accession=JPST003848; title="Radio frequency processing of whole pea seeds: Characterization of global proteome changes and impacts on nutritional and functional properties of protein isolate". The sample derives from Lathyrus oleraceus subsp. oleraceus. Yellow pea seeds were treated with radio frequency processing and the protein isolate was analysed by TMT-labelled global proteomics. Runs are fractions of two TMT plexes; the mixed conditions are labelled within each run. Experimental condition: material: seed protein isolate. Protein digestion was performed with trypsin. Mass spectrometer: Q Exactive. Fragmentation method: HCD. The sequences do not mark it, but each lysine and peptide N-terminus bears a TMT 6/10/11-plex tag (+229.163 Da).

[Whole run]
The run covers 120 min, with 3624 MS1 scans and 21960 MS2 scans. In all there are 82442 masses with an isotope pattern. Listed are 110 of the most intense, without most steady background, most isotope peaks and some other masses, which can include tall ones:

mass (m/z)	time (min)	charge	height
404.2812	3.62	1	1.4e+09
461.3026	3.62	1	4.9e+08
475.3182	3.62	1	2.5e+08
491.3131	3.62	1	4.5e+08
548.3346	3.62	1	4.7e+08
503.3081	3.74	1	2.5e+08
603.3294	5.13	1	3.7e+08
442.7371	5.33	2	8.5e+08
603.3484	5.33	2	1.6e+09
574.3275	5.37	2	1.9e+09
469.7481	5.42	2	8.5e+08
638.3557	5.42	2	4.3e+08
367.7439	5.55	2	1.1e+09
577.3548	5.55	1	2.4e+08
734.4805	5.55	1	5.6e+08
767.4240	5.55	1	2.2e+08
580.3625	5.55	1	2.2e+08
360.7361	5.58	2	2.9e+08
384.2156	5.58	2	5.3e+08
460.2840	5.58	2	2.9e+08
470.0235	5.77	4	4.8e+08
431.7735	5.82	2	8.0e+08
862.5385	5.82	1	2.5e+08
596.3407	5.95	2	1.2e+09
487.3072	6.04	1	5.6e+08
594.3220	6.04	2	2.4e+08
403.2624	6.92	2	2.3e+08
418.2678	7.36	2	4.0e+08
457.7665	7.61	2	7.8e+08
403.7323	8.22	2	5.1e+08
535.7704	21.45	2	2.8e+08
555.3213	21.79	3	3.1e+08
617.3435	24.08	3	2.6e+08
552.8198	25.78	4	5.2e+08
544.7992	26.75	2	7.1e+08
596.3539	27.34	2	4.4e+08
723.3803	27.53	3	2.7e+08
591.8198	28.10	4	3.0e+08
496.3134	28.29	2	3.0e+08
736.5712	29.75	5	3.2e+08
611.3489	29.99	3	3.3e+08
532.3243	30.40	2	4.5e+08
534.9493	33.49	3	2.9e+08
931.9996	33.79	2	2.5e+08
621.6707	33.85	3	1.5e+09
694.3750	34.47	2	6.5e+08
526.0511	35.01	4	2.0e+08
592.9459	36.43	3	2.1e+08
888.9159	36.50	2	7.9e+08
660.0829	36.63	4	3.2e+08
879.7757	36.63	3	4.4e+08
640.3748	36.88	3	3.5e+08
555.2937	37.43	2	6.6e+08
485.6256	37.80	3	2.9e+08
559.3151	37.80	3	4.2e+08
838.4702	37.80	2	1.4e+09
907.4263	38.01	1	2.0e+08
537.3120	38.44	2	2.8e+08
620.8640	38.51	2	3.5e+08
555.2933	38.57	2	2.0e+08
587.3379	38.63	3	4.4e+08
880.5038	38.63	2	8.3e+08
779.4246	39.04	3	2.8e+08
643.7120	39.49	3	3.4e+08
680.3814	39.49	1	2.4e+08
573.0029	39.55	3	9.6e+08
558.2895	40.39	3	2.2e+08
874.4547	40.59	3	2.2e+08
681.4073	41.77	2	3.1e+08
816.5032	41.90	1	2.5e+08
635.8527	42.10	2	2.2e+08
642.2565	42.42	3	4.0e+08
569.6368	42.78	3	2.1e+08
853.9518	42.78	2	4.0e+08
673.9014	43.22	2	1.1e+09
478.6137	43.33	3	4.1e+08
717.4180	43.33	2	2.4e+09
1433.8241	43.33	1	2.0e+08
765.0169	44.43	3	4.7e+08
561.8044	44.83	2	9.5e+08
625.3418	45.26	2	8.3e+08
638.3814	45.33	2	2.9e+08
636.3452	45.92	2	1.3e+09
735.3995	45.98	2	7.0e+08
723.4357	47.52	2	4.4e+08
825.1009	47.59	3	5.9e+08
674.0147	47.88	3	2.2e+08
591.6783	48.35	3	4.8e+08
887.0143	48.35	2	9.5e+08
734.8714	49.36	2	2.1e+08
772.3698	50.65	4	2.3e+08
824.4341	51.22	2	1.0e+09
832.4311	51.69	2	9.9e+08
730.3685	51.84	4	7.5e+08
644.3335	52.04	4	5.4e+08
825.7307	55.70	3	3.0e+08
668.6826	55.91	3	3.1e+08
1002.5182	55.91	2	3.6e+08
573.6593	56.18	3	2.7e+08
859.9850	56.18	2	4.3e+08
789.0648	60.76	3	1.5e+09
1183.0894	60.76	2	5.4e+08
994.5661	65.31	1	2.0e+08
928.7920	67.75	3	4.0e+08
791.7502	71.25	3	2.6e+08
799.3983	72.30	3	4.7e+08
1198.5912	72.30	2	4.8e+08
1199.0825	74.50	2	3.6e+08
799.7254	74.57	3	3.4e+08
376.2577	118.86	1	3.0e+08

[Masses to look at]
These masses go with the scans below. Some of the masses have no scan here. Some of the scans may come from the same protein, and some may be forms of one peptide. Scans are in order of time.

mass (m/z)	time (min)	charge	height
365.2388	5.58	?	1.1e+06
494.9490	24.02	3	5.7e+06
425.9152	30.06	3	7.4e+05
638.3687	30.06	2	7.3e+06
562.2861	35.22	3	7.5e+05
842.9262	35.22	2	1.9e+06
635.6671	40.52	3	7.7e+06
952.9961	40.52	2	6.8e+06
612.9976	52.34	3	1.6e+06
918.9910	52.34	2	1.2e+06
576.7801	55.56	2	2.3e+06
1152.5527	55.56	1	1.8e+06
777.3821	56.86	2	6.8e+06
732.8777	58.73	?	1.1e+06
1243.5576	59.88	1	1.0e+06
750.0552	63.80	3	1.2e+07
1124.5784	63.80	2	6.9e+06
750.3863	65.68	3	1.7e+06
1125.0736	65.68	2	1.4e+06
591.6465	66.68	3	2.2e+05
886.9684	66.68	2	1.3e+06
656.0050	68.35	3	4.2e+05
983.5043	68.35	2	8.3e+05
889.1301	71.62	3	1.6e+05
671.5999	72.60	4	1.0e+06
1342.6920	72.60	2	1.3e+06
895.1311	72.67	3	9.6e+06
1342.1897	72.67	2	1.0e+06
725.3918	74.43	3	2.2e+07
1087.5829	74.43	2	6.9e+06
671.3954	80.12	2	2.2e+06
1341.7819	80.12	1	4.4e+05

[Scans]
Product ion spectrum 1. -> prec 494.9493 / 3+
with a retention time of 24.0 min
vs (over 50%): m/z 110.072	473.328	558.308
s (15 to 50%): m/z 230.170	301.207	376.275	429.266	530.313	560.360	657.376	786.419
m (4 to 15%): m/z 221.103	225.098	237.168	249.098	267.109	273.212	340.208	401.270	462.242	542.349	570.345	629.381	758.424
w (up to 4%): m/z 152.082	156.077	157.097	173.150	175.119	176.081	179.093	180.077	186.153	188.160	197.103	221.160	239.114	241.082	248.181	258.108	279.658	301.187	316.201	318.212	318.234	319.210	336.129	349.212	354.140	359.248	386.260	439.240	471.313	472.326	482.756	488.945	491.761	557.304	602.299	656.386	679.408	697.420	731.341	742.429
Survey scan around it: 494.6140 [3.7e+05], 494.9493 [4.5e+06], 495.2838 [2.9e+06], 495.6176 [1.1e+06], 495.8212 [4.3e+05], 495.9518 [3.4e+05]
Matched peaks: 376.275 [y1 +K], 473.328 [y2 +P], 237.168 [y2^2], 560.360 [y3 +S], 697.420 [y4 +H], 349.212 [y4^2], 301.207 [b1 +A], 429.266 [b2 +Q], 558.308 [b3 +E], 657.376 [b4 +V], 786.419 [b5 +E], 462.242 [b6^2 +H], 359.248 [y1-NH3], 542.349 [y3-H2O], 679.408 [y4-H2O], 340.208 [y4-H2O^2], 273.212 [a1], 401.270 [a2], 530.313 [a3], 629.381 [a4], 758.424 [a5], 488.945 [parent-H2O^3], 197.103 [int. HS-CO], 225.098 [int. HS], 239.114 [int. EH-CO], 249.098 [int. EH-H2O], 258.108 [int. QE], 267.109 [int. EH], 336.129 [int. EHS-H2O], 354.140 [int. EHS], 110.072 [immonium H], 230.170 [cleaved tag]
Putative IDs:
1) AQEVEHSPK (near certain)
Protein: Poly [ADP-ribose] polymerase (KIW84_074439, A0A9D4VTX5)

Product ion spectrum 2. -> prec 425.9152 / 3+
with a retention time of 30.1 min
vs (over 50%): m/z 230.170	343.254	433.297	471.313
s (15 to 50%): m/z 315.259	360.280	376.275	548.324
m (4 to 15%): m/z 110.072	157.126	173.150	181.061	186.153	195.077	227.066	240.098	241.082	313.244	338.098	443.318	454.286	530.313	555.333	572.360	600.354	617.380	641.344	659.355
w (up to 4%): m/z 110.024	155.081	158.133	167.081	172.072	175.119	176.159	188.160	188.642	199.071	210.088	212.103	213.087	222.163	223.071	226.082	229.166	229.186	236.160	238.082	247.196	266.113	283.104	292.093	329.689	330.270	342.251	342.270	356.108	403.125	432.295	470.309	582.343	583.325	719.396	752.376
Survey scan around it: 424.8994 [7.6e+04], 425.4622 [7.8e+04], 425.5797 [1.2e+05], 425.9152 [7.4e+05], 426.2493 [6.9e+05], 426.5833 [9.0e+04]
Matched peaks: 376.275 [y1 +K], 188.642 [y1^2], 433.297 [y2 +G], 548.324 [y3 +D], 343.254 [b1 +L], 471.313 [b2 +Q], 600.354 [b3 +E], 530.313 [y3-H2O], 659.355 [y4-NH3], 329.689 [y4-H2O^2], 454.286 [b2-NH3], 582.343 [b3-H2O], 583.325 [b3-NH3], 315.259 [a1], 443.318 [a2], 572.360 [a3], 230.170 [cleaved tag]
Putative IDs:
1) LQEQDGK (near certain)
Protein: Poly [ADP-ribose] polymerase (KIW84_074439, A0A9D4VTX5)

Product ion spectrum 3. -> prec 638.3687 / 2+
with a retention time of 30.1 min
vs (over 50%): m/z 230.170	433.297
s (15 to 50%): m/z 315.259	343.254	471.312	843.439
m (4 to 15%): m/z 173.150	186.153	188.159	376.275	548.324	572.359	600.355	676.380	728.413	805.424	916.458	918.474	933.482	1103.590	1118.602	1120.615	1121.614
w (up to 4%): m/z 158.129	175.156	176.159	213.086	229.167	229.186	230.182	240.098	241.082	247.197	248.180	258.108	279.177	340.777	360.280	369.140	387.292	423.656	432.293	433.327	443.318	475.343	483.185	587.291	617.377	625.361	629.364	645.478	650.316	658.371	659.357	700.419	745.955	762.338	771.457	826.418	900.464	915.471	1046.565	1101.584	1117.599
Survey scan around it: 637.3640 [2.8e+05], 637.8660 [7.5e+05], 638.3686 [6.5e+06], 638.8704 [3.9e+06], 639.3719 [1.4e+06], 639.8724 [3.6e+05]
The same neutral mass as scan 2, in a different charge state and at about the same time. The peaks in common include that scan's b1, b2, b3, y1, y2 and y3.
Matched peaks: 376.275 [y1 +K], 433.297 [y2 +G], 548.324 [y3 +D], 676.380 [y4 +Q], 805.424 [y5 +E], 933.482 [y6 +Q], 343.254 [b1 +L], 471.312 [b2 +Q], 600.355 [b3 +E], 728.413 [b4 +Q], 843.439 [b5 +D], 900.464 [b6 +G], 658.371 [y4-H2O], 659.357 [y4-NH3], 915.471 [y6-H2O], 916.458 [y6-NH3], 826.418 [b5-NH3], 315.259 [a1], 443.318 [a2], 572.359 [a3], 700.419 [a4], 629.364 [parent-H2O^2], 240.098 [int. QE-H2O], 258.108 [int. QE], 230.170 [cleaved tag]
Putative IDs:
1) LQEQDGK (near certain)
Protein: Poly [ADP-ribose] polymerase (KIW84_074439, A0A9D4VTX5)

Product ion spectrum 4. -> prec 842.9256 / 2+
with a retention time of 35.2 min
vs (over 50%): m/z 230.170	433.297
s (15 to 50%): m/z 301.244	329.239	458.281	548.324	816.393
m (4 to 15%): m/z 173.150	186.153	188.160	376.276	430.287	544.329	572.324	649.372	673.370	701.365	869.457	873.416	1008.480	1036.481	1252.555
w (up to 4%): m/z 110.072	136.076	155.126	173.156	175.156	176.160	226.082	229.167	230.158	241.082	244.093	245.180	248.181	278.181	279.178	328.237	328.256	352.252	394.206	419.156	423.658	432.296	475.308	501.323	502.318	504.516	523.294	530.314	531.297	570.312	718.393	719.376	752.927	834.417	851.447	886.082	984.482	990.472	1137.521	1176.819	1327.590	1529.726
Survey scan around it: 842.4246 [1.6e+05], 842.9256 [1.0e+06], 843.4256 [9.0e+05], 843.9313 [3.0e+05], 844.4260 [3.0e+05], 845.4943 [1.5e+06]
Matched peaks: 376.276 [y1 +K], 433.297 [y2 +G], 548.324 [y3 +N(deam)], 649.372 [y4 +T], 869.457 [y6 +GY], 984.482 [y7 +D], 329.239 [b1 +V], 458.281 [b2 +E], 572.324 [b3 +N], 701.365 [b4 +E], 816.393 [b5 +D], 873.416 [b6 +G], 1036.481 [b7 +Y], 1137.521 [b8 +T], 1252.555 [b9 +N(deam)], 530.314 [y3-H2O], 531.297 [y3-NH3], 851.447 [y6-H2O], 301.244 [a1], 430.287 [a2], 544.329 [a3], 673.370 [a4], 1008.480 [a7], 834.417 [parent-NH3^2], 226.082 [int. EN-H2O], 244.093 [int. EN], 136.076 [immonium Y], 230.170 [cleaved tag]
Putative IDs:
1) VENEDGYTN(deam)GK (near certain)
Protein: Poly [ADP-ribose] polymerase (KIW84_074439, A0A9D4VTX5)

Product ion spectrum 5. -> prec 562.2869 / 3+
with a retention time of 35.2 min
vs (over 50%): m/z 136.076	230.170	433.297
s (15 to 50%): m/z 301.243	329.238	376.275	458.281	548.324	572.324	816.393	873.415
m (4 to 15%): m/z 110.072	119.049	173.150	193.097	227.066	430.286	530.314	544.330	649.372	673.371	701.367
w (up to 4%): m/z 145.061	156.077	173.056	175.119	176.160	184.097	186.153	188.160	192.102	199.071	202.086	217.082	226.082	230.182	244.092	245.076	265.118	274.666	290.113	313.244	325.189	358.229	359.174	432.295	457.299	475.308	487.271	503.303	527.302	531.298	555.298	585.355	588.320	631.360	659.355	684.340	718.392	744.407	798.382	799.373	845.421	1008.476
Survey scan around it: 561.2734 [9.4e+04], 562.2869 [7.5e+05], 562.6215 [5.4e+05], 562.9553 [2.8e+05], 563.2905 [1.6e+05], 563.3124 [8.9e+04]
The same neutral mass as scan 4, in a different charge state and at about the same time. Recurring here: scan 4's b3, b4, b5, b6, y1, y2, y3 and y4.
Matched peaks: 376.275 [y1 +K], 433.297 [y2 +G], 548.324 [y3 +N(deam)], 274.666 [y3^2], 649.372 [y4 +T], 325.189 [y4^2], 329.238 [b1 +V], 458.281 [b2 +E], 572.324 [b3 +N], 701.367 [b4 +E], 816.393 [b5 +D], 873.415 [b6 +G], 530.314 [y3-H2O], 531.298 [y3-NH3], 631.360 [y4-H2O], 555.298 [b3-NH3], 684.340 [b4-NH3], 798.382 [b5-H2O], 799.373 [b5-NH3], 301.243 [a1], 430.286 [a2], 544.330 [a3], 673.371 [a4], 845.421 [a6], 145.061 [int. DG-CO], 173.056 [int. DG], 199.071 [int. TN(deam)-H2O], 217.082 [int. TN(deam)], 226.082 [int. EN-H2O], 227.066 [int. ED-H2O], 244.092 [int. EN], 245.076 [int. ED], 265.118 [int. YT], 136.076 [immonium Y], 230.170 [cleaved tag]
Putative IDs:
1) VENEDGYTN(deam)GK (very likely)
Protein: Poly [ADP-ribose] polymerase (KIW84_074439, A0A9D4VTX5)

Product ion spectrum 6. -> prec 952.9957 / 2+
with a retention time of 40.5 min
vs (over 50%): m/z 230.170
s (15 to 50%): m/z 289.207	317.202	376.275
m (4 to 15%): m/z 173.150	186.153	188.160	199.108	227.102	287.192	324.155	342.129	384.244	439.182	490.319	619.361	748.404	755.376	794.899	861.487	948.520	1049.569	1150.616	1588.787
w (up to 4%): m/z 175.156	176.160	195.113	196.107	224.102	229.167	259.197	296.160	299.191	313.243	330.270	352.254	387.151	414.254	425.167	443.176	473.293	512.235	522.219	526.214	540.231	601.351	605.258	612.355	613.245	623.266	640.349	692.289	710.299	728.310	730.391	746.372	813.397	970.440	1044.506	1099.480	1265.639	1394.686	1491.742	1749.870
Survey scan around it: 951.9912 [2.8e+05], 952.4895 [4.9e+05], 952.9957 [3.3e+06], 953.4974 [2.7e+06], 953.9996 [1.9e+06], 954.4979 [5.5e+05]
Matched peaks: 376.275 [y1 +K], 490.319 [y2 +N], 619.361 [y3 +E], 748.404 [y4 +E], 861.487 [y5 +L], 948.520 [y6 +S], 1049.569 [y7 +T], 1150.616 [y8 +T], 1265.639 [y9 +D], 1394.686 [y10 +E], 1491.742 [y11 +P], 746.372 [y11^2], 1588.787 [y12 +P], 794.899 [y12^2], 317.202 [b1 +S], 414.254 [b2 +P], 640.349 [b4 +PE], 755.376 [b5 +D], 1044.506 [b8 +TTS], 473.293 [y2-NH3], 601.351 [y3-H2O], 730.391 [y4-H2O], 289.207 [a1], 612.355 [a4], 195.113 [int. PP], 199.108 [int. PE-CO], 227.102 [int. PE], 324.155 [int. PPE], 342.129 [int. PED], 439.182 [int. PPED], 443.176 [int. PEDT], 540.231 [int. PPEDT], 230.170 [cleaved tag]
Putative IDs:
1) SPPEDTTSLEENK (near certain)
Protein: Poly [ADP-ribose] polymerase (KIW84_074439, A0A9D4VTX5)

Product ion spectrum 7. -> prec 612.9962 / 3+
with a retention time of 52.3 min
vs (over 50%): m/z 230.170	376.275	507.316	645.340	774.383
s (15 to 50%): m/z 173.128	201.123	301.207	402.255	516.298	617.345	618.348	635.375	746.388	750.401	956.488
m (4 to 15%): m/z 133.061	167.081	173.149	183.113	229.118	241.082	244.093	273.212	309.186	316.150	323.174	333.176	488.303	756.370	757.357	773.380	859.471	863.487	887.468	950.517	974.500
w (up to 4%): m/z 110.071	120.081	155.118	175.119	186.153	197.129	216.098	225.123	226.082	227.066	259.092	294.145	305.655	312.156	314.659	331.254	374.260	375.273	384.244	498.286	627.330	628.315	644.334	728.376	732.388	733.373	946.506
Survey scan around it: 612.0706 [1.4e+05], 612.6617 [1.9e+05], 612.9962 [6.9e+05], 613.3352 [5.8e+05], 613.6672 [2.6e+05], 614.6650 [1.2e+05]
Matched peaks: 376.275 [y1 +K], 507.316 [y2 +M], 635.375 [y3 +Q], 750.401 [y4 +D], 863.487 [y5 +L], 950.517 [y6 +S], 301.207 [b1 +A], 402.255 [b2 +T], 516.298 [b3 +N], 645.340 [b4 +E], 774.383 [b5 +E], 887.468 [b6 +L], 974.500 [b7 +S], 618.348 [y3-NH3], 732.388 [y4-H2O], 733.373 [y4-NH3], 384.244 [b2-H2O], 498.286 [b3-H2O], 627.330 [b4-H2O], 628.315 [b4-NH3], 756.370 [b5-H2O], 757.357 [b5-NH3], 956.488 [b7-H2O], 273.212 [a1], 374.260 [a2], 488.303 [a3], 617.345 [a4], 746.388 [a5], 859.471 [a6], 946.506 [a7], 173.128 [int. LS-CO], 183.113 [int. LS-H2O], 201.123 [int. LS], 216.098 [int. TN], 226.082 [int. NE-H2O], 229.118 [int. LD], 241.082 [int. EE-H2O], 244.093 [int. NE], 259.092 [int. EE], 316.150 [int. SLD], 230.170 [cleaved tag]
Putative IDs:
1) ATNEELSLDQMK (near certain)
Protein: Poly [ADP-ribose] polymerase (KIW84_074439, A0A9D4VTX5)

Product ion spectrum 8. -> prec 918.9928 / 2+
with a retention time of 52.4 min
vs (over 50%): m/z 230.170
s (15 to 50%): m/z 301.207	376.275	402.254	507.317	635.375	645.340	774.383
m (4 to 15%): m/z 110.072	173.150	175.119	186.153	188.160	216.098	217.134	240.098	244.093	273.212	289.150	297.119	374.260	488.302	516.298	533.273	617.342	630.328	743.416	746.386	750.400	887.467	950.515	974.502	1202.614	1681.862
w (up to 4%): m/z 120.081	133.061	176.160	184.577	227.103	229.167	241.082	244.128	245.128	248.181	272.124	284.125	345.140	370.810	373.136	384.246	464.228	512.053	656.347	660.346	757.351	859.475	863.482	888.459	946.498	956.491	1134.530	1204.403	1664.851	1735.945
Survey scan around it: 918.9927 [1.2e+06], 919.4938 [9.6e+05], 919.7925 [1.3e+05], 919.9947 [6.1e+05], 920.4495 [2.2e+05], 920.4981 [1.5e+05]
The same neutral mass as scan 7, in a different charge state and at about the same time. The peaks in common include scan 7's b6, b7, y1, y2, y3, y4, y5 and y6.
Matched peaks: 376.275 [y1 +K], 507.317 [y2 +M], 635.375 [y3 +Q], 750.400 [y4 +D], 863.482 [y5 +L], 950.515 [y6 +S], 301.207 [b1 +A], 402.254 [b2 +T], 516.298 [b3 +N], 645.340 [b4 +E], 774.383 [b5 +E], 887.467 [b6 +L], 974.502 [b7 +S], 1202.614 [b9 +LD], 384.246 [b2-H2O], 757.351 [b5-NH3], 956.491 [b7-H2O], 273.212 [a1], 374.260 [a2], 488.302 [a3], 617.342 [a4], 746.386 [a5], 859.475 [a6], 946.498 [a7], 216.098 [int. TN], 244.093 [int. NE], 345.140 [int. TNE], 373.136 [int. NEE], 230.170 [cleaved tag]
Putative IDs:
1) ATNEELSLDQMK (near certain)
Protein: Poly [ADP-ribose] polymerase (KIW84_074439, A0A9D4VTX5)

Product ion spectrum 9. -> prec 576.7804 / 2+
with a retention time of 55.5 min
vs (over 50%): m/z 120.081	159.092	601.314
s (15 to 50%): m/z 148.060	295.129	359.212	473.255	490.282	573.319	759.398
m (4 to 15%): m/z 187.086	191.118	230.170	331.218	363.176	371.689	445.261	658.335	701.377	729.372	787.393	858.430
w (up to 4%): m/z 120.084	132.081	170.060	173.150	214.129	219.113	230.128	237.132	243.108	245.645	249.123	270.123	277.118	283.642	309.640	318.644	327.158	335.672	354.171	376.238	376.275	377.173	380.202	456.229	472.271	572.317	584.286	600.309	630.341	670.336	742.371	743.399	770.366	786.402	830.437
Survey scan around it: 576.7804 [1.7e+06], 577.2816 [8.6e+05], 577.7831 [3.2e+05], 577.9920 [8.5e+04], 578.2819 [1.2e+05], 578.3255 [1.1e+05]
Matched peaks: 148.060 [y1 +E], 295.129 [y2 +F], 359.212 [b1 +E], 473.255 [b2 +N], 601.314 [b3 +Q], 787.393 [b4 +W], 858.430 [b5 +A], 277.118 [y2-H2O], 456.229 [b2-NH3], 584.286 [b3-NH3], 770.366 [b4-NH3], 331.218 [a1], 445.261 [a2], 573.319 [a3], 759.398 [a4], 830.437 [a5], 191.118 [int. AF-CO], 219.113 [int. AF], 243.108 [int. NQ], 120.081 [immonium F], 159.092 [immonium W], 230.170 [cleaved tag]
Putative IDs:
1) ENQWAFE (very likely)
Protein: SKP1-like protein (KIW84_024450, A0A9D4YHQ6)

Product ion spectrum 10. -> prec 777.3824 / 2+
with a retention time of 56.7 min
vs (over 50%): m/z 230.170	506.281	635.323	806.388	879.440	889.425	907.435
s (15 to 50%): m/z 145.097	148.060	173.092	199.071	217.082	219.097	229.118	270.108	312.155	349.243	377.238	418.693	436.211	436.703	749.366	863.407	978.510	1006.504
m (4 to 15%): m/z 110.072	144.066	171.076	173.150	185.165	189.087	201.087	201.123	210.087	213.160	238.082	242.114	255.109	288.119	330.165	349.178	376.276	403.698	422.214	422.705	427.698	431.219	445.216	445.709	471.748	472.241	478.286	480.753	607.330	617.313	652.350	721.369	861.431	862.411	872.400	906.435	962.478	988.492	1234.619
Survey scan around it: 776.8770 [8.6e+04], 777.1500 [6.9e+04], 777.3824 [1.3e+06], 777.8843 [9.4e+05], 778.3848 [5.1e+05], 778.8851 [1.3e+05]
Matched peaks: 148.060 [y1 +E], 219.097 [y2 +A], 377.238 [b1 +F], 506.281 [b2 +E], 635.323 [b3 +E], 749.366 [b4 +N], 806.388 [b5 +G], 907.435 [b6 +T], 1006.504 [b7 +V], 1234.619 [b9 +ID], 201.087 [y2-H2O], 617.313 [b3-H2O], 889.425 [b6-H2O], 988.492 [b7-H2O], 349.243 [a1], 478.286 [a2], 607.330 [a3], 721.369 [a4], 879.440 [a6], 978.510 [a7], 145.097 [int. TA-CO], 173.092 [int. TA], 185.165 [int. VI-CO], 189.087 [int. DT-CO], 199.071 [int. DT-H2O], 201.123 [int. TV], 213.160 [int. VI], 217.082 [int. DT], 229.118 [int. ID], 270.108 [int. DTA-H2O], 288.119 [int. DTA], 312.155 [int. IDT-H2O], 330.165 [int. IDT], 230.170 [cleaved tag]
Putative IDs:
1) FEENGTVIDTAE (near certain)
Protein: Poly [ADP-ribose] polymerase (KIW84_074439, A0A9D4VTX5)

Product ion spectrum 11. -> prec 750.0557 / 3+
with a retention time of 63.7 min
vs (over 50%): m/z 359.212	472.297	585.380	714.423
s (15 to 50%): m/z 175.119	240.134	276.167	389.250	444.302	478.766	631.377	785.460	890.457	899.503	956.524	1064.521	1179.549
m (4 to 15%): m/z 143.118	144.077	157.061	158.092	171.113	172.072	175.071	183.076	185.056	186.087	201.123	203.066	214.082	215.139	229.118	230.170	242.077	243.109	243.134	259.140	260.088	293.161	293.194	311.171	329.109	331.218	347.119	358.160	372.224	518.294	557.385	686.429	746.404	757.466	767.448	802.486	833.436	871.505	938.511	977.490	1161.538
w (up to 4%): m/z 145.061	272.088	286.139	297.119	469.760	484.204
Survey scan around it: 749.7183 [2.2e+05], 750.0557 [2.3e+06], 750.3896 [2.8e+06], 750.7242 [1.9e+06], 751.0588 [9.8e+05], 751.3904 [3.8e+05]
Matched peaks: 175.119 [y1 +R], 276.167 [y2 +T], 389.250 [y3 +I], 518.294 [y4 +E], 631.377 [y5 +L], 746.404 [y6 +D], 833.436 [y7 +S], 890.457 [y8 +G], 977.490 [y9 +S], 1064.521 [y10 +S], 1179.549 [y11 +D], 359.212 [b1 +E], 472.297 [b2 +I], 585.380 [b3 +L], 714.423 [b4 +E], 785.460 [b5 +A], 899.503 [b6 +N], 956.524 [b7 +G], 158.092 [y1-NH3], 259.140 [y2-NH3], 372.224 [y3-NH3], 1161.538 [y11-H2O], 767.448 [b5-H2O], 938.511 [b7-H2O], 331.218 [a1], 444.302 [a2], 557.385 [a3], 686.429 [a4], 757.466 [a5], 871.505 [a6], 143.118 [int. GL-CO], 144.077 [int. NG-CO], 145.061 [int. SG], 157.061 [int. SS-H2O], 171.113 [int. GL], 172.072 [int. NG], 175.071 [int. SS], 185.056 [int. DS-H2O], 186.087 [int. AN], 201.123 [int. LD-CO], 203.066 [int. DS], 215.139 [int. IT], 229.118 [int. LD], 242.077 [int. GSD-H2O], 243.109 [int. ANG], 243.134 [int. LE], 260.088 [int. GSD], 286.139 [int. GLD], 347.119 [int. DSSG], 358.160 [int. DLE], 230.170 [cleaved tag]
Putative IDs:
1) EILEANGLDSSGSDLEITR (near certain)
Protein: Poly [ADP-ribose] polymerase (KIW84_074439, A0A9D4VTX5)

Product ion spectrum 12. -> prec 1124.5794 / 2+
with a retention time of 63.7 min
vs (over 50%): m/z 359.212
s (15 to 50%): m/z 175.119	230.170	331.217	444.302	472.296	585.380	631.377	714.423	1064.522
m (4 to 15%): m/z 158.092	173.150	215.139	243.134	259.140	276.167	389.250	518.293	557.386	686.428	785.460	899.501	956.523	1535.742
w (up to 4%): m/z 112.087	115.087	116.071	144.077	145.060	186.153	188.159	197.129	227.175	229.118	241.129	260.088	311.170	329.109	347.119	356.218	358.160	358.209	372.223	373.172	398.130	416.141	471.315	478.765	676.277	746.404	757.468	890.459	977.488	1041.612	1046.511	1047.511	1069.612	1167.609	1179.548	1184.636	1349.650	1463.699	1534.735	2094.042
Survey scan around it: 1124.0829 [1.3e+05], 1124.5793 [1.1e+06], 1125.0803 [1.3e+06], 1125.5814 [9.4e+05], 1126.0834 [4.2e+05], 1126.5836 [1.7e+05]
Same neutral mass as scan 11, at another charge and at about the same time. Recurring here: that scan's y3, y4, y5, y6, y8, y9, y10 and y11.
Matched peaks: 175.119 [y1 +R], 276.167 [y2 +T], 389.250 [y3 +I], 518.293 [y4 +E], 631.377 [y5 +L], 746.404 [y6 +D], 890.459 [y8 +GS], 977.488 [y9 +S], 1064.522 [y10 +S], 1179.548 [y11 +D], 1349.650 [y13 +GL], 1463.699 [y14 +N], 1534.735 [y15 +A], 359.212 [b1 +E], 472.296 [b2 +I], 585.380 [b3 +L], 714.423 [b4 +E], 785.460 [b5 +A], 899.501 [b6 +N], 956.523 [b7 +G], 1069.612 [b8 +L], 1184.636 [b9 +D], 158.092 [y1-NH3], 259.140 [y2-NH3], 372.223 [y3-NH3], 1046.511 [y10-H2O], 1167.609 [b9-NH3], 331.217 [a1], 444.302 [a2], 557.386 [a3], 686.428 [a4], 757.468 [a5], 1041.612 [a8], 145.060 [int. SG], 197.129 [int. IT-H2O], 215.139 [int. IT], 227.175 [int. IL], 229.118 [int. LD], 243.134 [int. LE], 260.088 [int. GSD], 347.119 [int. DSSG], 356.218 [int. ILE], 358.160 [int. DLE], 373.172 [int. GLDS], 112.087 [immonium R-NH3], 230.170 [cleaved tag], 1047.511 [y10-H2O isotope], 1535.742 [y15 isotope]
Putative IDs:
1) EILEANGLDSSGSDLEITR (near certain)
Protein: Poly [ADP-ribose] polymerase (KIW84_074439, A0A9D4VTX5)

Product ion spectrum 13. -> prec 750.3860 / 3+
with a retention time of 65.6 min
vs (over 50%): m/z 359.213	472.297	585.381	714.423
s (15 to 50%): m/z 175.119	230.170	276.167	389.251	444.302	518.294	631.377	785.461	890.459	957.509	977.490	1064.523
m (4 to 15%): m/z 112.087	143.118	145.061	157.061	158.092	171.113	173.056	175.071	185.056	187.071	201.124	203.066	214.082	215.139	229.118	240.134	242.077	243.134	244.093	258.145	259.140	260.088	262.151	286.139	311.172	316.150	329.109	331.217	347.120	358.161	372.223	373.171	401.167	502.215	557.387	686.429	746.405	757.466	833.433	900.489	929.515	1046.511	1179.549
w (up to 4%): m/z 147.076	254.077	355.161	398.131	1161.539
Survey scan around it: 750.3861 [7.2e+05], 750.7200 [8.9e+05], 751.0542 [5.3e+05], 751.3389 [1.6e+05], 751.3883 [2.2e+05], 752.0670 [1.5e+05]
Relative to scan 11, this peptide measures about 0.99 Da heavier. Recurring here: scan 11's y4, y5, y6, y7, y8, y9, y10 and y11. Moved by the same mass: that scan's b6 to 900.489, b7 to 957.509.
Matched peaks: 175.119 [y1 +R], 276.167 [y2 +T], 389.251 [y3 +I], 518.294 [y4 +E], 631.377 [y5 +L], 746.405 [y6 +D], 833.433 [y7 +S], 890.459 [y8 +G], 977.490 [y9 +S], 1064.523 [y10 +S], 1179.549 [y11 +D], 359.213 [b1 +E], 472.297 [b2 +I], 585.381 [b3 +L], 714.423 [b4 +E], 785.461 [b5 +A], 900.489 [b6 +N(deam)], 957.509 [b7 +G], 158.092 [y1-NH3], 259.140 [y2-NH3], 372.223 [y3-NH3], 1046.511 [y10-H2O], 1161.539 [y11-H2O], 331.217 [a1], 444.302 [a2], 557.387 [a3], 686.429 [a4], 757.466 [a5], 929.515 [a7], 143.118 [int. GL-CO], 145.061 [int. SG], 147.076 [int. SS-CO], 157.061 [int. SS-H2O], 171.113 [int. GL], 173.056 [int. N(deam)G], 175.071 [int. SS], 185.056 [int. DS-H2O], 187.071 [int. AN(deam)], 201.124 [int. LD-CO], 203.066 [int. DS], 215.139 [int. IT], 229.118 [int. LD], 242.077 [int. GSD-H2O], 243.134 [int. LE], 244.093 [int. AN(deam)G], 260.088 [int. GSD], 286.139 [int. N(deam)GL], 316.150 [int. LDS], 347.120 [int. DSSG], 358.161 [int. DLE], 373.171 [int. GLDS], 401.167 [int. N(deam)GLD], 112.087 [immonium R-NH3], 230.170 [cleaved tag]
Putative IDs:
1) EILEAN(deam)GLDSSGSDLEITR (near certain)
Protein: Poly [ADP-ribose] polymerase (KIW84_074439, A0A9D4VTX5)

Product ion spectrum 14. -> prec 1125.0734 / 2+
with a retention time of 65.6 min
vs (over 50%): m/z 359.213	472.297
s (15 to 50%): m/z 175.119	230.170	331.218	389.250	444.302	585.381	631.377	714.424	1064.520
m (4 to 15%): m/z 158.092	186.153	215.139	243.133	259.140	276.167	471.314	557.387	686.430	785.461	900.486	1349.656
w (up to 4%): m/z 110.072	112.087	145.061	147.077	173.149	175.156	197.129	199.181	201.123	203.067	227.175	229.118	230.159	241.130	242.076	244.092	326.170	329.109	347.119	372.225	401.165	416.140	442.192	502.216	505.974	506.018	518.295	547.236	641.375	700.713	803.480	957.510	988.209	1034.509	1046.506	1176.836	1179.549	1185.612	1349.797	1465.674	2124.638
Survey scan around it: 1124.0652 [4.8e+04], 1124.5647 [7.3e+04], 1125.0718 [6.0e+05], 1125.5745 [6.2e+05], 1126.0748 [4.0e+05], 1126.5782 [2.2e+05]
Same neutral mass as scan 13, at another charge and at about the same time. The peaks in common include scan 13's b7, y1, y2, y3, y4, y5, y10 and y11.
Matched peaks: 175.119 [y1 +R], 276.167 [y2 +T], 389.250 [y3 +I], 518.295 [y4 +E], 631.377 [y5 +L], 1064.520 [y10], 1179.549 [y11 +D], 1349.656 [y13 +GL], 359.213 [b1 +E], 472.297 [b2 +I], 585.381 [b3 +L], 714.424 [b4 +E], 785.461 [b5 +A], 900.486 [b6 +N(deam)], 957.510 [b7 +G], 1185.612 [b9 +LD], 158.092 [y1-NH3], 259.140 [y2-NH3], 372.225 [y3-NH3], 1046.506 [y10-H2O], 331.218 [a1], 444.302 [a2], 557.387 [a3], 686.430 [a4], 145.061 [int. SG], 197.129 [int. IT-H2O], 199.181 [int. IL-CO], 201.123 [int. LD-CO], 203.067 [int. DS], 215.139 [int. IT], 227.175 [int. IL], 229.118 [int. LD], 243.133 [int. LE], 244.092 [int. AN(deam)G], 347.119 [int. DSSG], 401.165 [int. N(deam)GLD], 112.087 [immonium R-NH3], 230.170 [cleaved tag]
Putative IDs:
1) EILEAN(deam)GLDSSGSDLEITR (near certain)
Protein: Poly [ADP-ribose] polymerase (KIW84_074439, A0A9D4VTX5)

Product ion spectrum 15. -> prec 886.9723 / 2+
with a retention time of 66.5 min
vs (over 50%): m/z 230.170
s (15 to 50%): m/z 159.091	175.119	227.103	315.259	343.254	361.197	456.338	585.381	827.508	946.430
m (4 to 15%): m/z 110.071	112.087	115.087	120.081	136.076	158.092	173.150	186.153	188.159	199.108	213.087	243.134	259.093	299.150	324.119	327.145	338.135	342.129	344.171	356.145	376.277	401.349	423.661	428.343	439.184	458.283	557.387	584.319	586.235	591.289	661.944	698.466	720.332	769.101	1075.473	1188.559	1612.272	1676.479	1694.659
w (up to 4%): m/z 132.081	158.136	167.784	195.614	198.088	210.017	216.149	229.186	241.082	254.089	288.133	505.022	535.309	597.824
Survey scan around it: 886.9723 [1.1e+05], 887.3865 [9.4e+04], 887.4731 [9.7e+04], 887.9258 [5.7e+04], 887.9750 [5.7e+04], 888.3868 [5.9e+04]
Matched peaks: 175.119 [y1 +R], 361.197 [y2 +W], 591.289 [y4 +TE], 720.332 [y5 +E], 946.430 [y7 +PE], 1075.473 [y8 +E], 1188.559 [y9 +I], 343.254 [b1 +L], 456.338 [b2 +I], 585.381 [b3 +E], 698.466 [b4 +I], 827.508 [b5 +E], 158.092 [y1-NH3], 344.171 [y2-NH3], 315.259 [a1], 428.343 [a2], 557.387 [a3], 199.108 [int. EP-CO], 227.103 [int. EP], 241.082 [int. EE-H2O], 243.134 [int. IE], 259.093 [int. EE], 338.135 [int. EPE-H2O], 356.145 [int. EPE], 586.235 [int. PEETE], 112.087 [immonium R-NH3], 159.091 [immonium W], 230.170 [cleaved tag]
Putative IDs:
1) LIEIEPEETEWR (near certain)
Protein: Chloroplast lumen common family protein (KIW84_031785, A0A9D5B0S9)

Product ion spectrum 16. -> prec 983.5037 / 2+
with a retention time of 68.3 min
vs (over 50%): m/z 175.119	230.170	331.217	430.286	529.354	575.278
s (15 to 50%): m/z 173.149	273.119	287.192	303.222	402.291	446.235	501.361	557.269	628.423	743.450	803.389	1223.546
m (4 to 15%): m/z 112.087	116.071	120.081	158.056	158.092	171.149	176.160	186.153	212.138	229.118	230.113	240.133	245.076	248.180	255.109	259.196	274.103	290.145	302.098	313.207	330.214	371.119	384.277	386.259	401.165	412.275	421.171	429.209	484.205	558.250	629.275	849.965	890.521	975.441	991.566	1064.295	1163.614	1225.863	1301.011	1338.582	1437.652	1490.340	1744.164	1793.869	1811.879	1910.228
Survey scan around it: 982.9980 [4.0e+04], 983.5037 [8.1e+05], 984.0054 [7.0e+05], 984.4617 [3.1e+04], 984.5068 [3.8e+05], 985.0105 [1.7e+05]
Matched peaks: 175.119 [y1 +R], 290.145 [y2 +D], 446.235 [y4 +GV], 575.278 [y5 +E], 803.389 [y7 +LD], 975.441 [y9 +GD], 1223.546 [y11 +FT], 1338.582 [y12 +D], 1437.652 [y13 +V], 331.217 [b1 +T], 430.286 [b2 +V], 529.354 [b3 +V], 628.423 [b4 +V], 743.450 [b5 +D], 890.521 [b6 +F], 991.566 [b7 +T], 1163.614 [b9 +GD], 158.092 [y1-NH3], 273.119 [y2-NH3], 429.209 [y4-NH3], 557.269 [y5-H2O], 558.250 [y5-NH3], 412.275 [b2-H2O], 303.222 [a1], 402.291 [a2], 501.361 [a3], 229.118 [int. DL], 245.076 [int. DE], 274.103 [int. TGD], 302.098 [int. DEG], 401.165 [int. GDLD], 421.171 [int. DFTG], 112.087 [immonium R-NH3], 120.081 [immonium F], 230.170 [cleaved tag]
Putative IDs:
1) TVVVDFTGDLDEGVDR (near certain)
Protein: Very-long-chain 3-oxoacyl-CoA reductase 1 (KIW84_052811, A0A9D4WR45)

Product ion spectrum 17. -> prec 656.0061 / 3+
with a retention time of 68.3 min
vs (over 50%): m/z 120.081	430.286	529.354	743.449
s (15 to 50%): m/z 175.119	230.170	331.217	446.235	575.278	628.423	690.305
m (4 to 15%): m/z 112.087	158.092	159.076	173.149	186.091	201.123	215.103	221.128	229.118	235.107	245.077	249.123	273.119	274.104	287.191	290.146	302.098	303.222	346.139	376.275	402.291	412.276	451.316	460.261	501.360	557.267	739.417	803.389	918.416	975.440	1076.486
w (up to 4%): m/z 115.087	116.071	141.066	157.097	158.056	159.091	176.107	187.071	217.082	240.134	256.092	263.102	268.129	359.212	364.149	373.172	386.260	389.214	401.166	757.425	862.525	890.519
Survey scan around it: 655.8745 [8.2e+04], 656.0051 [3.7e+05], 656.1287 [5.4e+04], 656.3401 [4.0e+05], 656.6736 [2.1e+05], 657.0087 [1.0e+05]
Same neutral mass as scan 16, in a different charge state and at about the same time. Recurring here: that scan's b5, b6, y1, y2, y4, y5, y7 and y9.
Matched peaks: 175.119 [y1 +R], 290.146 [y2 +D], 389.214 [y3 +V], 446.235 [y4 +G], 575.278 [y5 +E], 690.305 [y6 +D], 803.389 [y7 +L], 918.416 [y8 +D], 975.440 [y9 +G], 1076.486 [y10 +T], 331.217 [b1 +T], 430.286 [b2 +V], 529.354 [b3 +V], 628.423 [b4 +V], 743.449 [b5 +D], 890.519 [b6 +F], 158.092 [y1-NH3], 273.119 [y2-NH3], 557.267 [y5-H2O], 412.276 [b2-H2O], 303.222 [a1], 402.291 [a2], 501.360 [a3], 862.525 [a6], 141.066 [int. TG-H2O], 157.097 [int. GV], 159.076 [int. TG], 187.071 [int. EG], 201.123 [int. DL-CO], 215.103 [int. VD], 217.082 [int. DE-CO], 221.128 [int. FT-CO], 229.118 [int. DL], 235.107 [int. DF-CO], 245.077 [int. DE], 249.123 [int. FT], 256.092 [int. TGD-H2O], 263.102 [int. DF], 274.104 [int. TGD], 302.098 [int. DEG], 346.139 [int. DFT-H2O], 364.149 [int. DFT], 401.166 [int. GDLD], 112.087 [immonium R-NH3], 120.081 [immonium F], 230.170 [cleaved tag]
Putative IDs:
1) TVVVDFTGDLDEGVDR (near certain)
Protein: Very-long-chain 3-oxoacyl-CoA reductase 1 (KIW84_052811, A0A9D4WR45)

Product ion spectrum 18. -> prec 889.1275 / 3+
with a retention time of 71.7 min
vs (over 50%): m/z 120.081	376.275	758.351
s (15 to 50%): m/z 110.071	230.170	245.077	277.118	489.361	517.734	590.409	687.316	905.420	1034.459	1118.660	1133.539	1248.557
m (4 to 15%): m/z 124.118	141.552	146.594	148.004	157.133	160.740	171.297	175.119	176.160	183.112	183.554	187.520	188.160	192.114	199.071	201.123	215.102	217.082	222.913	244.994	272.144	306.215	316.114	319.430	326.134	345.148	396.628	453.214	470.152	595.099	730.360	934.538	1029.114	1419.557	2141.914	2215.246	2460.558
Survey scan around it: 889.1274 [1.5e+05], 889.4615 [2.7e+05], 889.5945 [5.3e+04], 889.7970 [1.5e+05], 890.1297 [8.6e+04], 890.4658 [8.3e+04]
Matched peaks: 376.275 [y1 +K], 489.361 [y2 +I], 590.409 [y3 +T], 934.538 [y6 +ESQ], 1118.660 [y8 +AL], 687.316 [b5], 758.351 [b6 +A], 905.420 [b7 +F], 1034.459 [b8 +E], 1133.539 [b9 +V], 1248.557 [b10 +D], 730.360 [a6], 199.071 [int. ES-H2O], 215.102 [int. VD], 217.082 [int. ES], 245.077 [int. DE], 277.118 [int. FE], 316.114 [int. DEA], 120.081 [immonium F], 230.170 [cleaved tag]
Putative IDs:
1) S(-h2o)SDGEAFEVDEAVALESQTIK (long shot)
2) SSD(-h2o)GEAFEVDEAVALESQTIK (long shot)
3) SS(-h2o)DGEAFEVDEAVALESQTIK (long shot)
4) SSDGE(-h2o)AFEVDEAVALESQTIK (long shot)
Too few site-determining ions to place the modification firmly.
Protein: SKP1-like protein (KIW84_024450, A0A9D4YHQ6)

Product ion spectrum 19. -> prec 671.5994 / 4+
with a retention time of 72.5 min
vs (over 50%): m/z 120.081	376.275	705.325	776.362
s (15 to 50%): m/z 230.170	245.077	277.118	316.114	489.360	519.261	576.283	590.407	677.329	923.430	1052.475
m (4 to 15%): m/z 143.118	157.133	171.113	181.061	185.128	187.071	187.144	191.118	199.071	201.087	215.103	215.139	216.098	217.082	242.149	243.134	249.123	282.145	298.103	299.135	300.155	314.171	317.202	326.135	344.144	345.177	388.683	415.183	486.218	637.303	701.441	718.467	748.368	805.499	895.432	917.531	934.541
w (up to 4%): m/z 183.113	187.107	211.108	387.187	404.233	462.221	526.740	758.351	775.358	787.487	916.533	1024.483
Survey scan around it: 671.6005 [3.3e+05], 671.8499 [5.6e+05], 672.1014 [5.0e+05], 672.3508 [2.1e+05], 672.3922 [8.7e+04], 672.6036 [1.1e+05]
Matched peaks: 376.275 [y1 +K], 489.360 [y2 +I], 590.407 [y3 +T], 718.467 [y4 +Q], 805.499 [y5 +S], 934.541 [y6 +E], 317.202 [b1 +S], 404.233 [b2 +S], 519.261 [b3 +D], 576.283 [b4 +G], 705.325 [b5 +E], 776.362 [b6 +A], 923.430 [b7 +F], 1052.475 [b8 +E], 701.441 [y4-NH3], 787.487 [y5-H2O], 916.533 [y6-H2O], 758.351 [b6-H2O], 677.329 [a5], 748.368 [a6], 895.432 [a7], 1024.483 [a8], 143.118 [int. AV-CO], 157.133 [int. AL-CO], 171.113 [int. AV], 185.128 [int. AL], 187.071 [int. GE], 187.107 [int. VD-CO], 187.144 [int. TI-CO], 199.071 [int. ES-H2O], 201.087 [int. EA], 215.103 [int. VD], 215.139 [int. TI], 216.098 [int. SQ], 217.082 [int. ES], 242.149 [int. AVA], 243.134 [int. LE], 245.077 [int. DE], 249.123 [int. FE-CO], 277.118 [int. FE], 282.145 [int. EAV-H2O], 298.103 [int. DEA-H2O], 300.155 [int. EAV], 314.171 [int. ALE], 316.114 [int. DEA], 326.135 [int. EVD-H2O], 344.144 [int. EVD], 415.183 [int. VDEA], 120.081 [immonium F], 230.170 [cleaved tag]
Putative IDs:
1) SSDGEAFEVDEAVALESQTIK (near certain)
Protein: SKP1-like protein (KIW84_024450, A0A9D4YHQ6)

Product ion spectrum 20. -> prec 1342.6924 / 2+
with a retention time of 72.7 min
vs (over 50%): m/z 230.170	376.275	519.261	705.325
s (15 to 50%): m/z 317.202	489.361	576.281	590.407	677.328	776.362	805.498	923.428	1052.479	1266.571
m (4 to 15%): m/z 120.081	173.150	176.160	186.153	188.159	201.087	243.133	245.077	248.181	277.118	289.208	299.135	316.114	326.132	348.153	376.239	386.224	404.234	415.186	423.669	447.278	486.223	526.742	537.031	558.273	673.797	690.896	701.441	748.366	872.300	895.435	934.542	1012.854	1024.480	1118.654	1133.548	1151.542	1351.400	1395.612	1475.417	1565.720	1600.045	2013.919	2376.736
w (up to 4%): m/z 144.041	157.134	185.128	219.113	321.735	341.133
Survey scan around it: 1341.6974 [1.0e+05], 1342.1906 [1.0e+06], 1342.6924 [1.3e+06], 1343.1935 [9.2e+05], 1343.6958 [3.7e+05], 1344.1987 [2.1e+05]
Matched peaks: 376.275 [y1 +K], 489.361 [y2 +I], 590.407 [y3 +T], 805.498 [y5 +SQ], 934.542 [y6 +E], 1118.654 [y8 +AL], 317.202 [b1 +S], 404.234 [b2 +S], 519.261 [b3 +D], 576.281 [b4 +G], 705.325 [b5 +E], 776.362 [b6 +A], 923.428 [b7 +F], 1052.479 [b8 +E], 1151.542 [b9 +V], 1266.571 [b10 +D], 1395.612 [b11 +E], 1565.720 [b13 +AV], 701.441 [y4-NH3], 386.224 [b2-H2O], 558.273 [b4-H2O], 289.208 [a1], 376.239 [a2], 677.328 [a5], 748.366 [a6], 895.435 [a7], 1024.480 [a8], 157.134 [int. AL-CO], 185.128 [int. AL], 201.087 [int. EA], 219.113 [int. AF], 243.133 [int. LE], 245.077 [int. DE], 277.118 [int. FE], 316.114 [int. DEA], 348.153 [int. EAF], 120.081 [immonium F], 230.170 [cleaved tag]
Putative IDs:
1) SSDGEAFEVDEAVALESQTIK selected as M+1 (near certain)
Protein: SKP1-like protein (KIW84_024450, A0A9D4YHQ6)

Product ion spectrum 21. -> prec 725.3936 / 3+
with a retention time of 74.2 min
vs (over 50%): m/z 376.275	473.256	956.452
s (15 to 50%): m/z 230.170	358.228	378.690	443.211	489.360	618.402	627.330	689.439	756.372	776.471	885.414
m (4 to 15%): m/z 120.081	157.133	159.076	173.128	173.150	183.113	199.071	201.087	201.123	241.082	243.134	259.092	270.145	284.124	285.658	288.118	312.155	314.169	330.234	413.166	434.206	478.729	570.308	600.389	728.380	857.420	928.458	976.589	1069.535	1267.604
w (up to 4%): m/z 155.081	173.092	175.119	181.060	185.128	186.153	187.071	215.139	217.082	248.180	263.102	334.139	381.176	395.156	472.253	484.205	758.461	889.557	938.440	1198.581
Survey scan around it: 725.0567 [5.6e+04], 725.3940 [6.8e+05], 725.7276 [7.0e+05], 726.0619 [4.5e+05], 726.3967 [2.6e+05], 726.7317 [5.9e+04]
Matched peaks: 376.275 [y1 +K], 489.360 [y2 +L], 618.402 [y3 +E], 689.439 [y4 +A], 776.471 [y5 +S], 889.557 [y6 +L], 976.589 [y7 +S], 358.228 [b1 +Q], 473.256 [b2 +D], 570.308 [b3 +P], 627.330 [b4 +G], 756.372 [b5 +E], 885.414 [b6 +E], 956.452 [b7 +A], 1069.535 [b8 +I], 1198.581 [b9 +E], 600.389 [y3-H2O], 758.461 [y5-H2O], 938.440 [b7-H2O], 1267.604 [b10-H2O], 330.234 [a1], 728.380 [a5], 857.420 [a6], 928.458 [a7], 155.081 [int. PG], 157.133 [int. AI-CO], 159.076 [int. SA], 173.092 [int. EA-CO], 173.128 [int. SL-CO], 183.113 [int. SL-H2O], 185.128 [int. AI], 187.071 [int. GE], 199.071 [int. ES-H2O], 201.087 [int. EA], 201.123 [int. SL], 215.139 [int. IE-CO], 217.082 [int. ES], 241.082 [int. EE-H2O], 243.134 [int. IE], 259.092 [int. EE], 284.124 [int. PGE], 288.118 [int. SAE], 314.169 [int. EAI], 413.166 [int. PGEE], 443.211 [int. EEAI], 484.205 [int. PGEEA], 230.170 [cleaved tag]
Putative IDs:
1) QDPGEEAIESLSAELK (near certain)
Protein: Poly [ADP-ribose] polymerase (KIW84_074439, A0A9D4VTX5)

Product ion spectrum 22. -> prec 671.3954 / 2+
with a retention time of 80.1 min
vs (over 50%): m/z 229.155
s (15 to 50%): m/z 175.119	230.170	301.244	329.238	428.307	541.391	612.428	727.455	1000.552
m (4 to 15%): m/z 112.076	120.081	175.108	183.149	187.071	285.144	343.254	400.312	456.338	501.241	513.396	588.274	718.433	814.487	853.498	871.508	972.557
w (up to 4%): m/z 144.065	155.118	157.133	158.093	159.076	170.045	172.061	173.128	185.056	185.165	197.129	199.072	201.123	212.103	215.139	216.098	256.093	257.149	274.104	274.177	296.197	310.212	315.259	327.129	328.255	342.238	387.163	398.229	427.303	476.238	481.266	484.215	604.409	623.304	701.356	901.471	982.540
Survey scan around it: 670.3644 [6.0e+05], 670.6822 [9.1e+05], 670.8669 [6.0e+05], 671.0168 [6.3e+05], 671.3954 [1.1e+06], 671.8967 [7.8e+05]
Matched peaks: 229.155 [y2 +PL], 342.238 [y3 +L], 329.238 [b1 +V], 428.307 [b2 +V], 541.391 [b3 +I], 612.428 [b4 +A], 727.455 [b5 +D], 814.487 [b6 +S], 871.508 [b7 +G], 1000.552 [b8 +E], 853.498 [b7-H2O], 982.540 [b8-H2O], 301.244 [a1], 400.312 [a2], 513.396 [a3], 972.557 [a8], 159.076 [int. AD-CO], 187.071 [int. AD], 256.093 [int. ADS-H2O], 274.104 [int. ADS], 230.170 [cleaved tag]
Putative IDs:
1) VVIADSGELPL (near certain)
Protein: Peptidyl-prolyl cis-trans isomerase (KIW84_054515, A0A9D4WVJ0)

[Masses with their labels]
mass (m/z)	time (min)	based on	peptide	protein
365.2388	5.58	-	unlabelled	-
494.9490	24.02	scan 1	AQEVEHSPK	Poly [ADP-ribose] polymerase (A0A9D4VTX5)
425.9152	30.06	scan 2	LQEQDGK	Poly [ADP-ribose] polymerase (A0A9D4VTX5)
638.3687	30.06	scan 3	LQEQDGK	Poly [ADP-ribose] polymerase (A0A9D4VTX5)
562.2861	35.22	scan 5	VENEDGYTN(deam)GK	Poly [ADP-ribose] polymerase (A0A9D4VTX5)
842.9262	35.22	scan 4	VENEDGYTN(deam)GK	Poly [ADP-ribose] polymerase (A0A9D4VTX5)
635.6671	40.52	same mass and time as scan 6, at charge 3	SPPEDTTSLEENK	Poly [ADP-ribose] polymerase (A0A9D4VTX5)
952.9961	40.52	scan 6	SPPEDTTSLEENK	Poly [ADP-ribose] polymerase (A0A9D4VTX5)
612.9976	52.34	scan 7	ATNEELSLDQMK	Poly [ADP-ribose] polymerase (A0A9D4VTX5)
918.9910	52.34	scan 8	ATNEELSLDQMK	Poly [ADP-ribose] polymerase (A0A9D4VTX5)
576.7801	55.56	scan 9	ENQWAFE	SKP1-like protein (A0A9D4YHQ6)
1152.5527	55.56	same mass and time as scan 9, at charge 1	ENQWAFE	SKP1-like protein (A0A9D4YHQ6)
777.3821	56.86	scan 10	FEENGTVIDTAE	Poly [ADP-ribose] polymerase (A0A9D4VTX5)
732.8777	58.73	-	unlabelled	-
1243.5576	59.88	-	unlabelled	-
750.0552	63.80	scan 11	EILEANGLDSSGSDLEITR	Poly [ADP-ribose] polymerase (A0A9D4VTX5)
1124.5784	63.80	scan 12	EILEANGLDSSGSDLEITR	Poly [ADP-ribose] polymerase (A0A9D4VTX5)
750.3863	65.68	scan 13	EILEAN(deam)GLDSSGSDLEITR	Poly [ADP-ribose] polymerase (A0A9D4VTX5)
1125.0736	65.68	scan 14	EILEAN(deam)GLDSSGSDLEITR	Poly [ADP-ribose] polymerase (A0A9D4VTX5)
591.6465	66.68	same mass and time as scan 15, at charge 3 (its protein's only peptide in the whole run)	LIEIEPEETEWR	Chloroplast lumen common family protein (A0A9D5B0S9) (rests on one peptide)
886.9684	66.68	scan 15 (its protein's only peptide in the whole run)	LIEIEPEETEWR	Chloroplast lumen common family protein (A0A9D5B0S9) (rests on one peptide)
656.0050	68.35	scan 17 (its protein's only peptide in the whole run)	TVVVDFTGDLDEGVDR	Very-long-chain 3-oxoacyl-CoA reductase 1 (A0A9D4WR45) (rests on one peptide)
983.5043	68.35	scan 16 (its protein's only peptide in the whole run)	TVVVDFTGDLDEGVDR	Very-long-chain 3-oxoacyl-CoA reductase 1 (A0A9D4WR45) (rests on one peptide)
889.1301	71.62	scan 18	S(-h2o)SDGEAFEVDEAVALESQTIK (site uncertain)	SKP1-like protein (A0A9D4YHQ6)
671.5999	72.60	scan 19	SSDGEAFEVDEAVALESQTIK	SKP1-like protein (A0A9D4YHQ6)
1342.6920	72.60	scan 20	SSDGEAFEVDEAVALESQTIK selected as M+1	SKP1-like protein (A0A9D4YHQ6)
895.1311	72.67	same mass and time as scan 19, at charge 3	SSDGEAFEVDEAVALESQTIK	SKP1-like protein (A0A9D4YHQ6)
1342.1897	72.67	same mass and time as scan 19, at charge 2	SSDGEAFEVDEAVALESQTIK	SKP1-like protein (A0A9D4YHQ6)
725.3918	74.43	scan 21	QDPGEEAIESLSAELK	Poly [ADP-ribose] polymerase (A0A9D4VTX5)
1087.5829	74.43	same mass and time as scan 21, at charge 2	QDPGEEAIESLSAELK	Poly [ADP-ribose] polymerase (A0A9D4VTX5)
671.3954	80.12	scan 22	VVIADSGELPL	Peptidyl-prolyl cis-trans isomerase (A0A9D4WVJ0)
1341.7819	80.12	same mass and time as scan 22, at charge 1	VVIADSGELPL	Peptidyl-prolyl cis-trans isomerase (A0A9D4WVJ0)

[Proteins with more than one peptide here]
- Scans 1, 2, 3, 4, 5, 6, 7, 8, 10, 11, 12, 13, 14 and 21: 8 peptides of Poly [ADP-ribose] polymerase (KIW84_074439, A0A9D4VTX5). These scans cover residues 31-39, 43-53, 68-98, 291-306, 319-325, 727-739 and 802-813 of its 813 residues.
- Scans 9, 18, 19 and 20: 2 peptides of SKP1-like protein (KIW84_024450, A0A9D4YHQ6). These scans cover residues 11-31 and 149-155 of its 155 residues.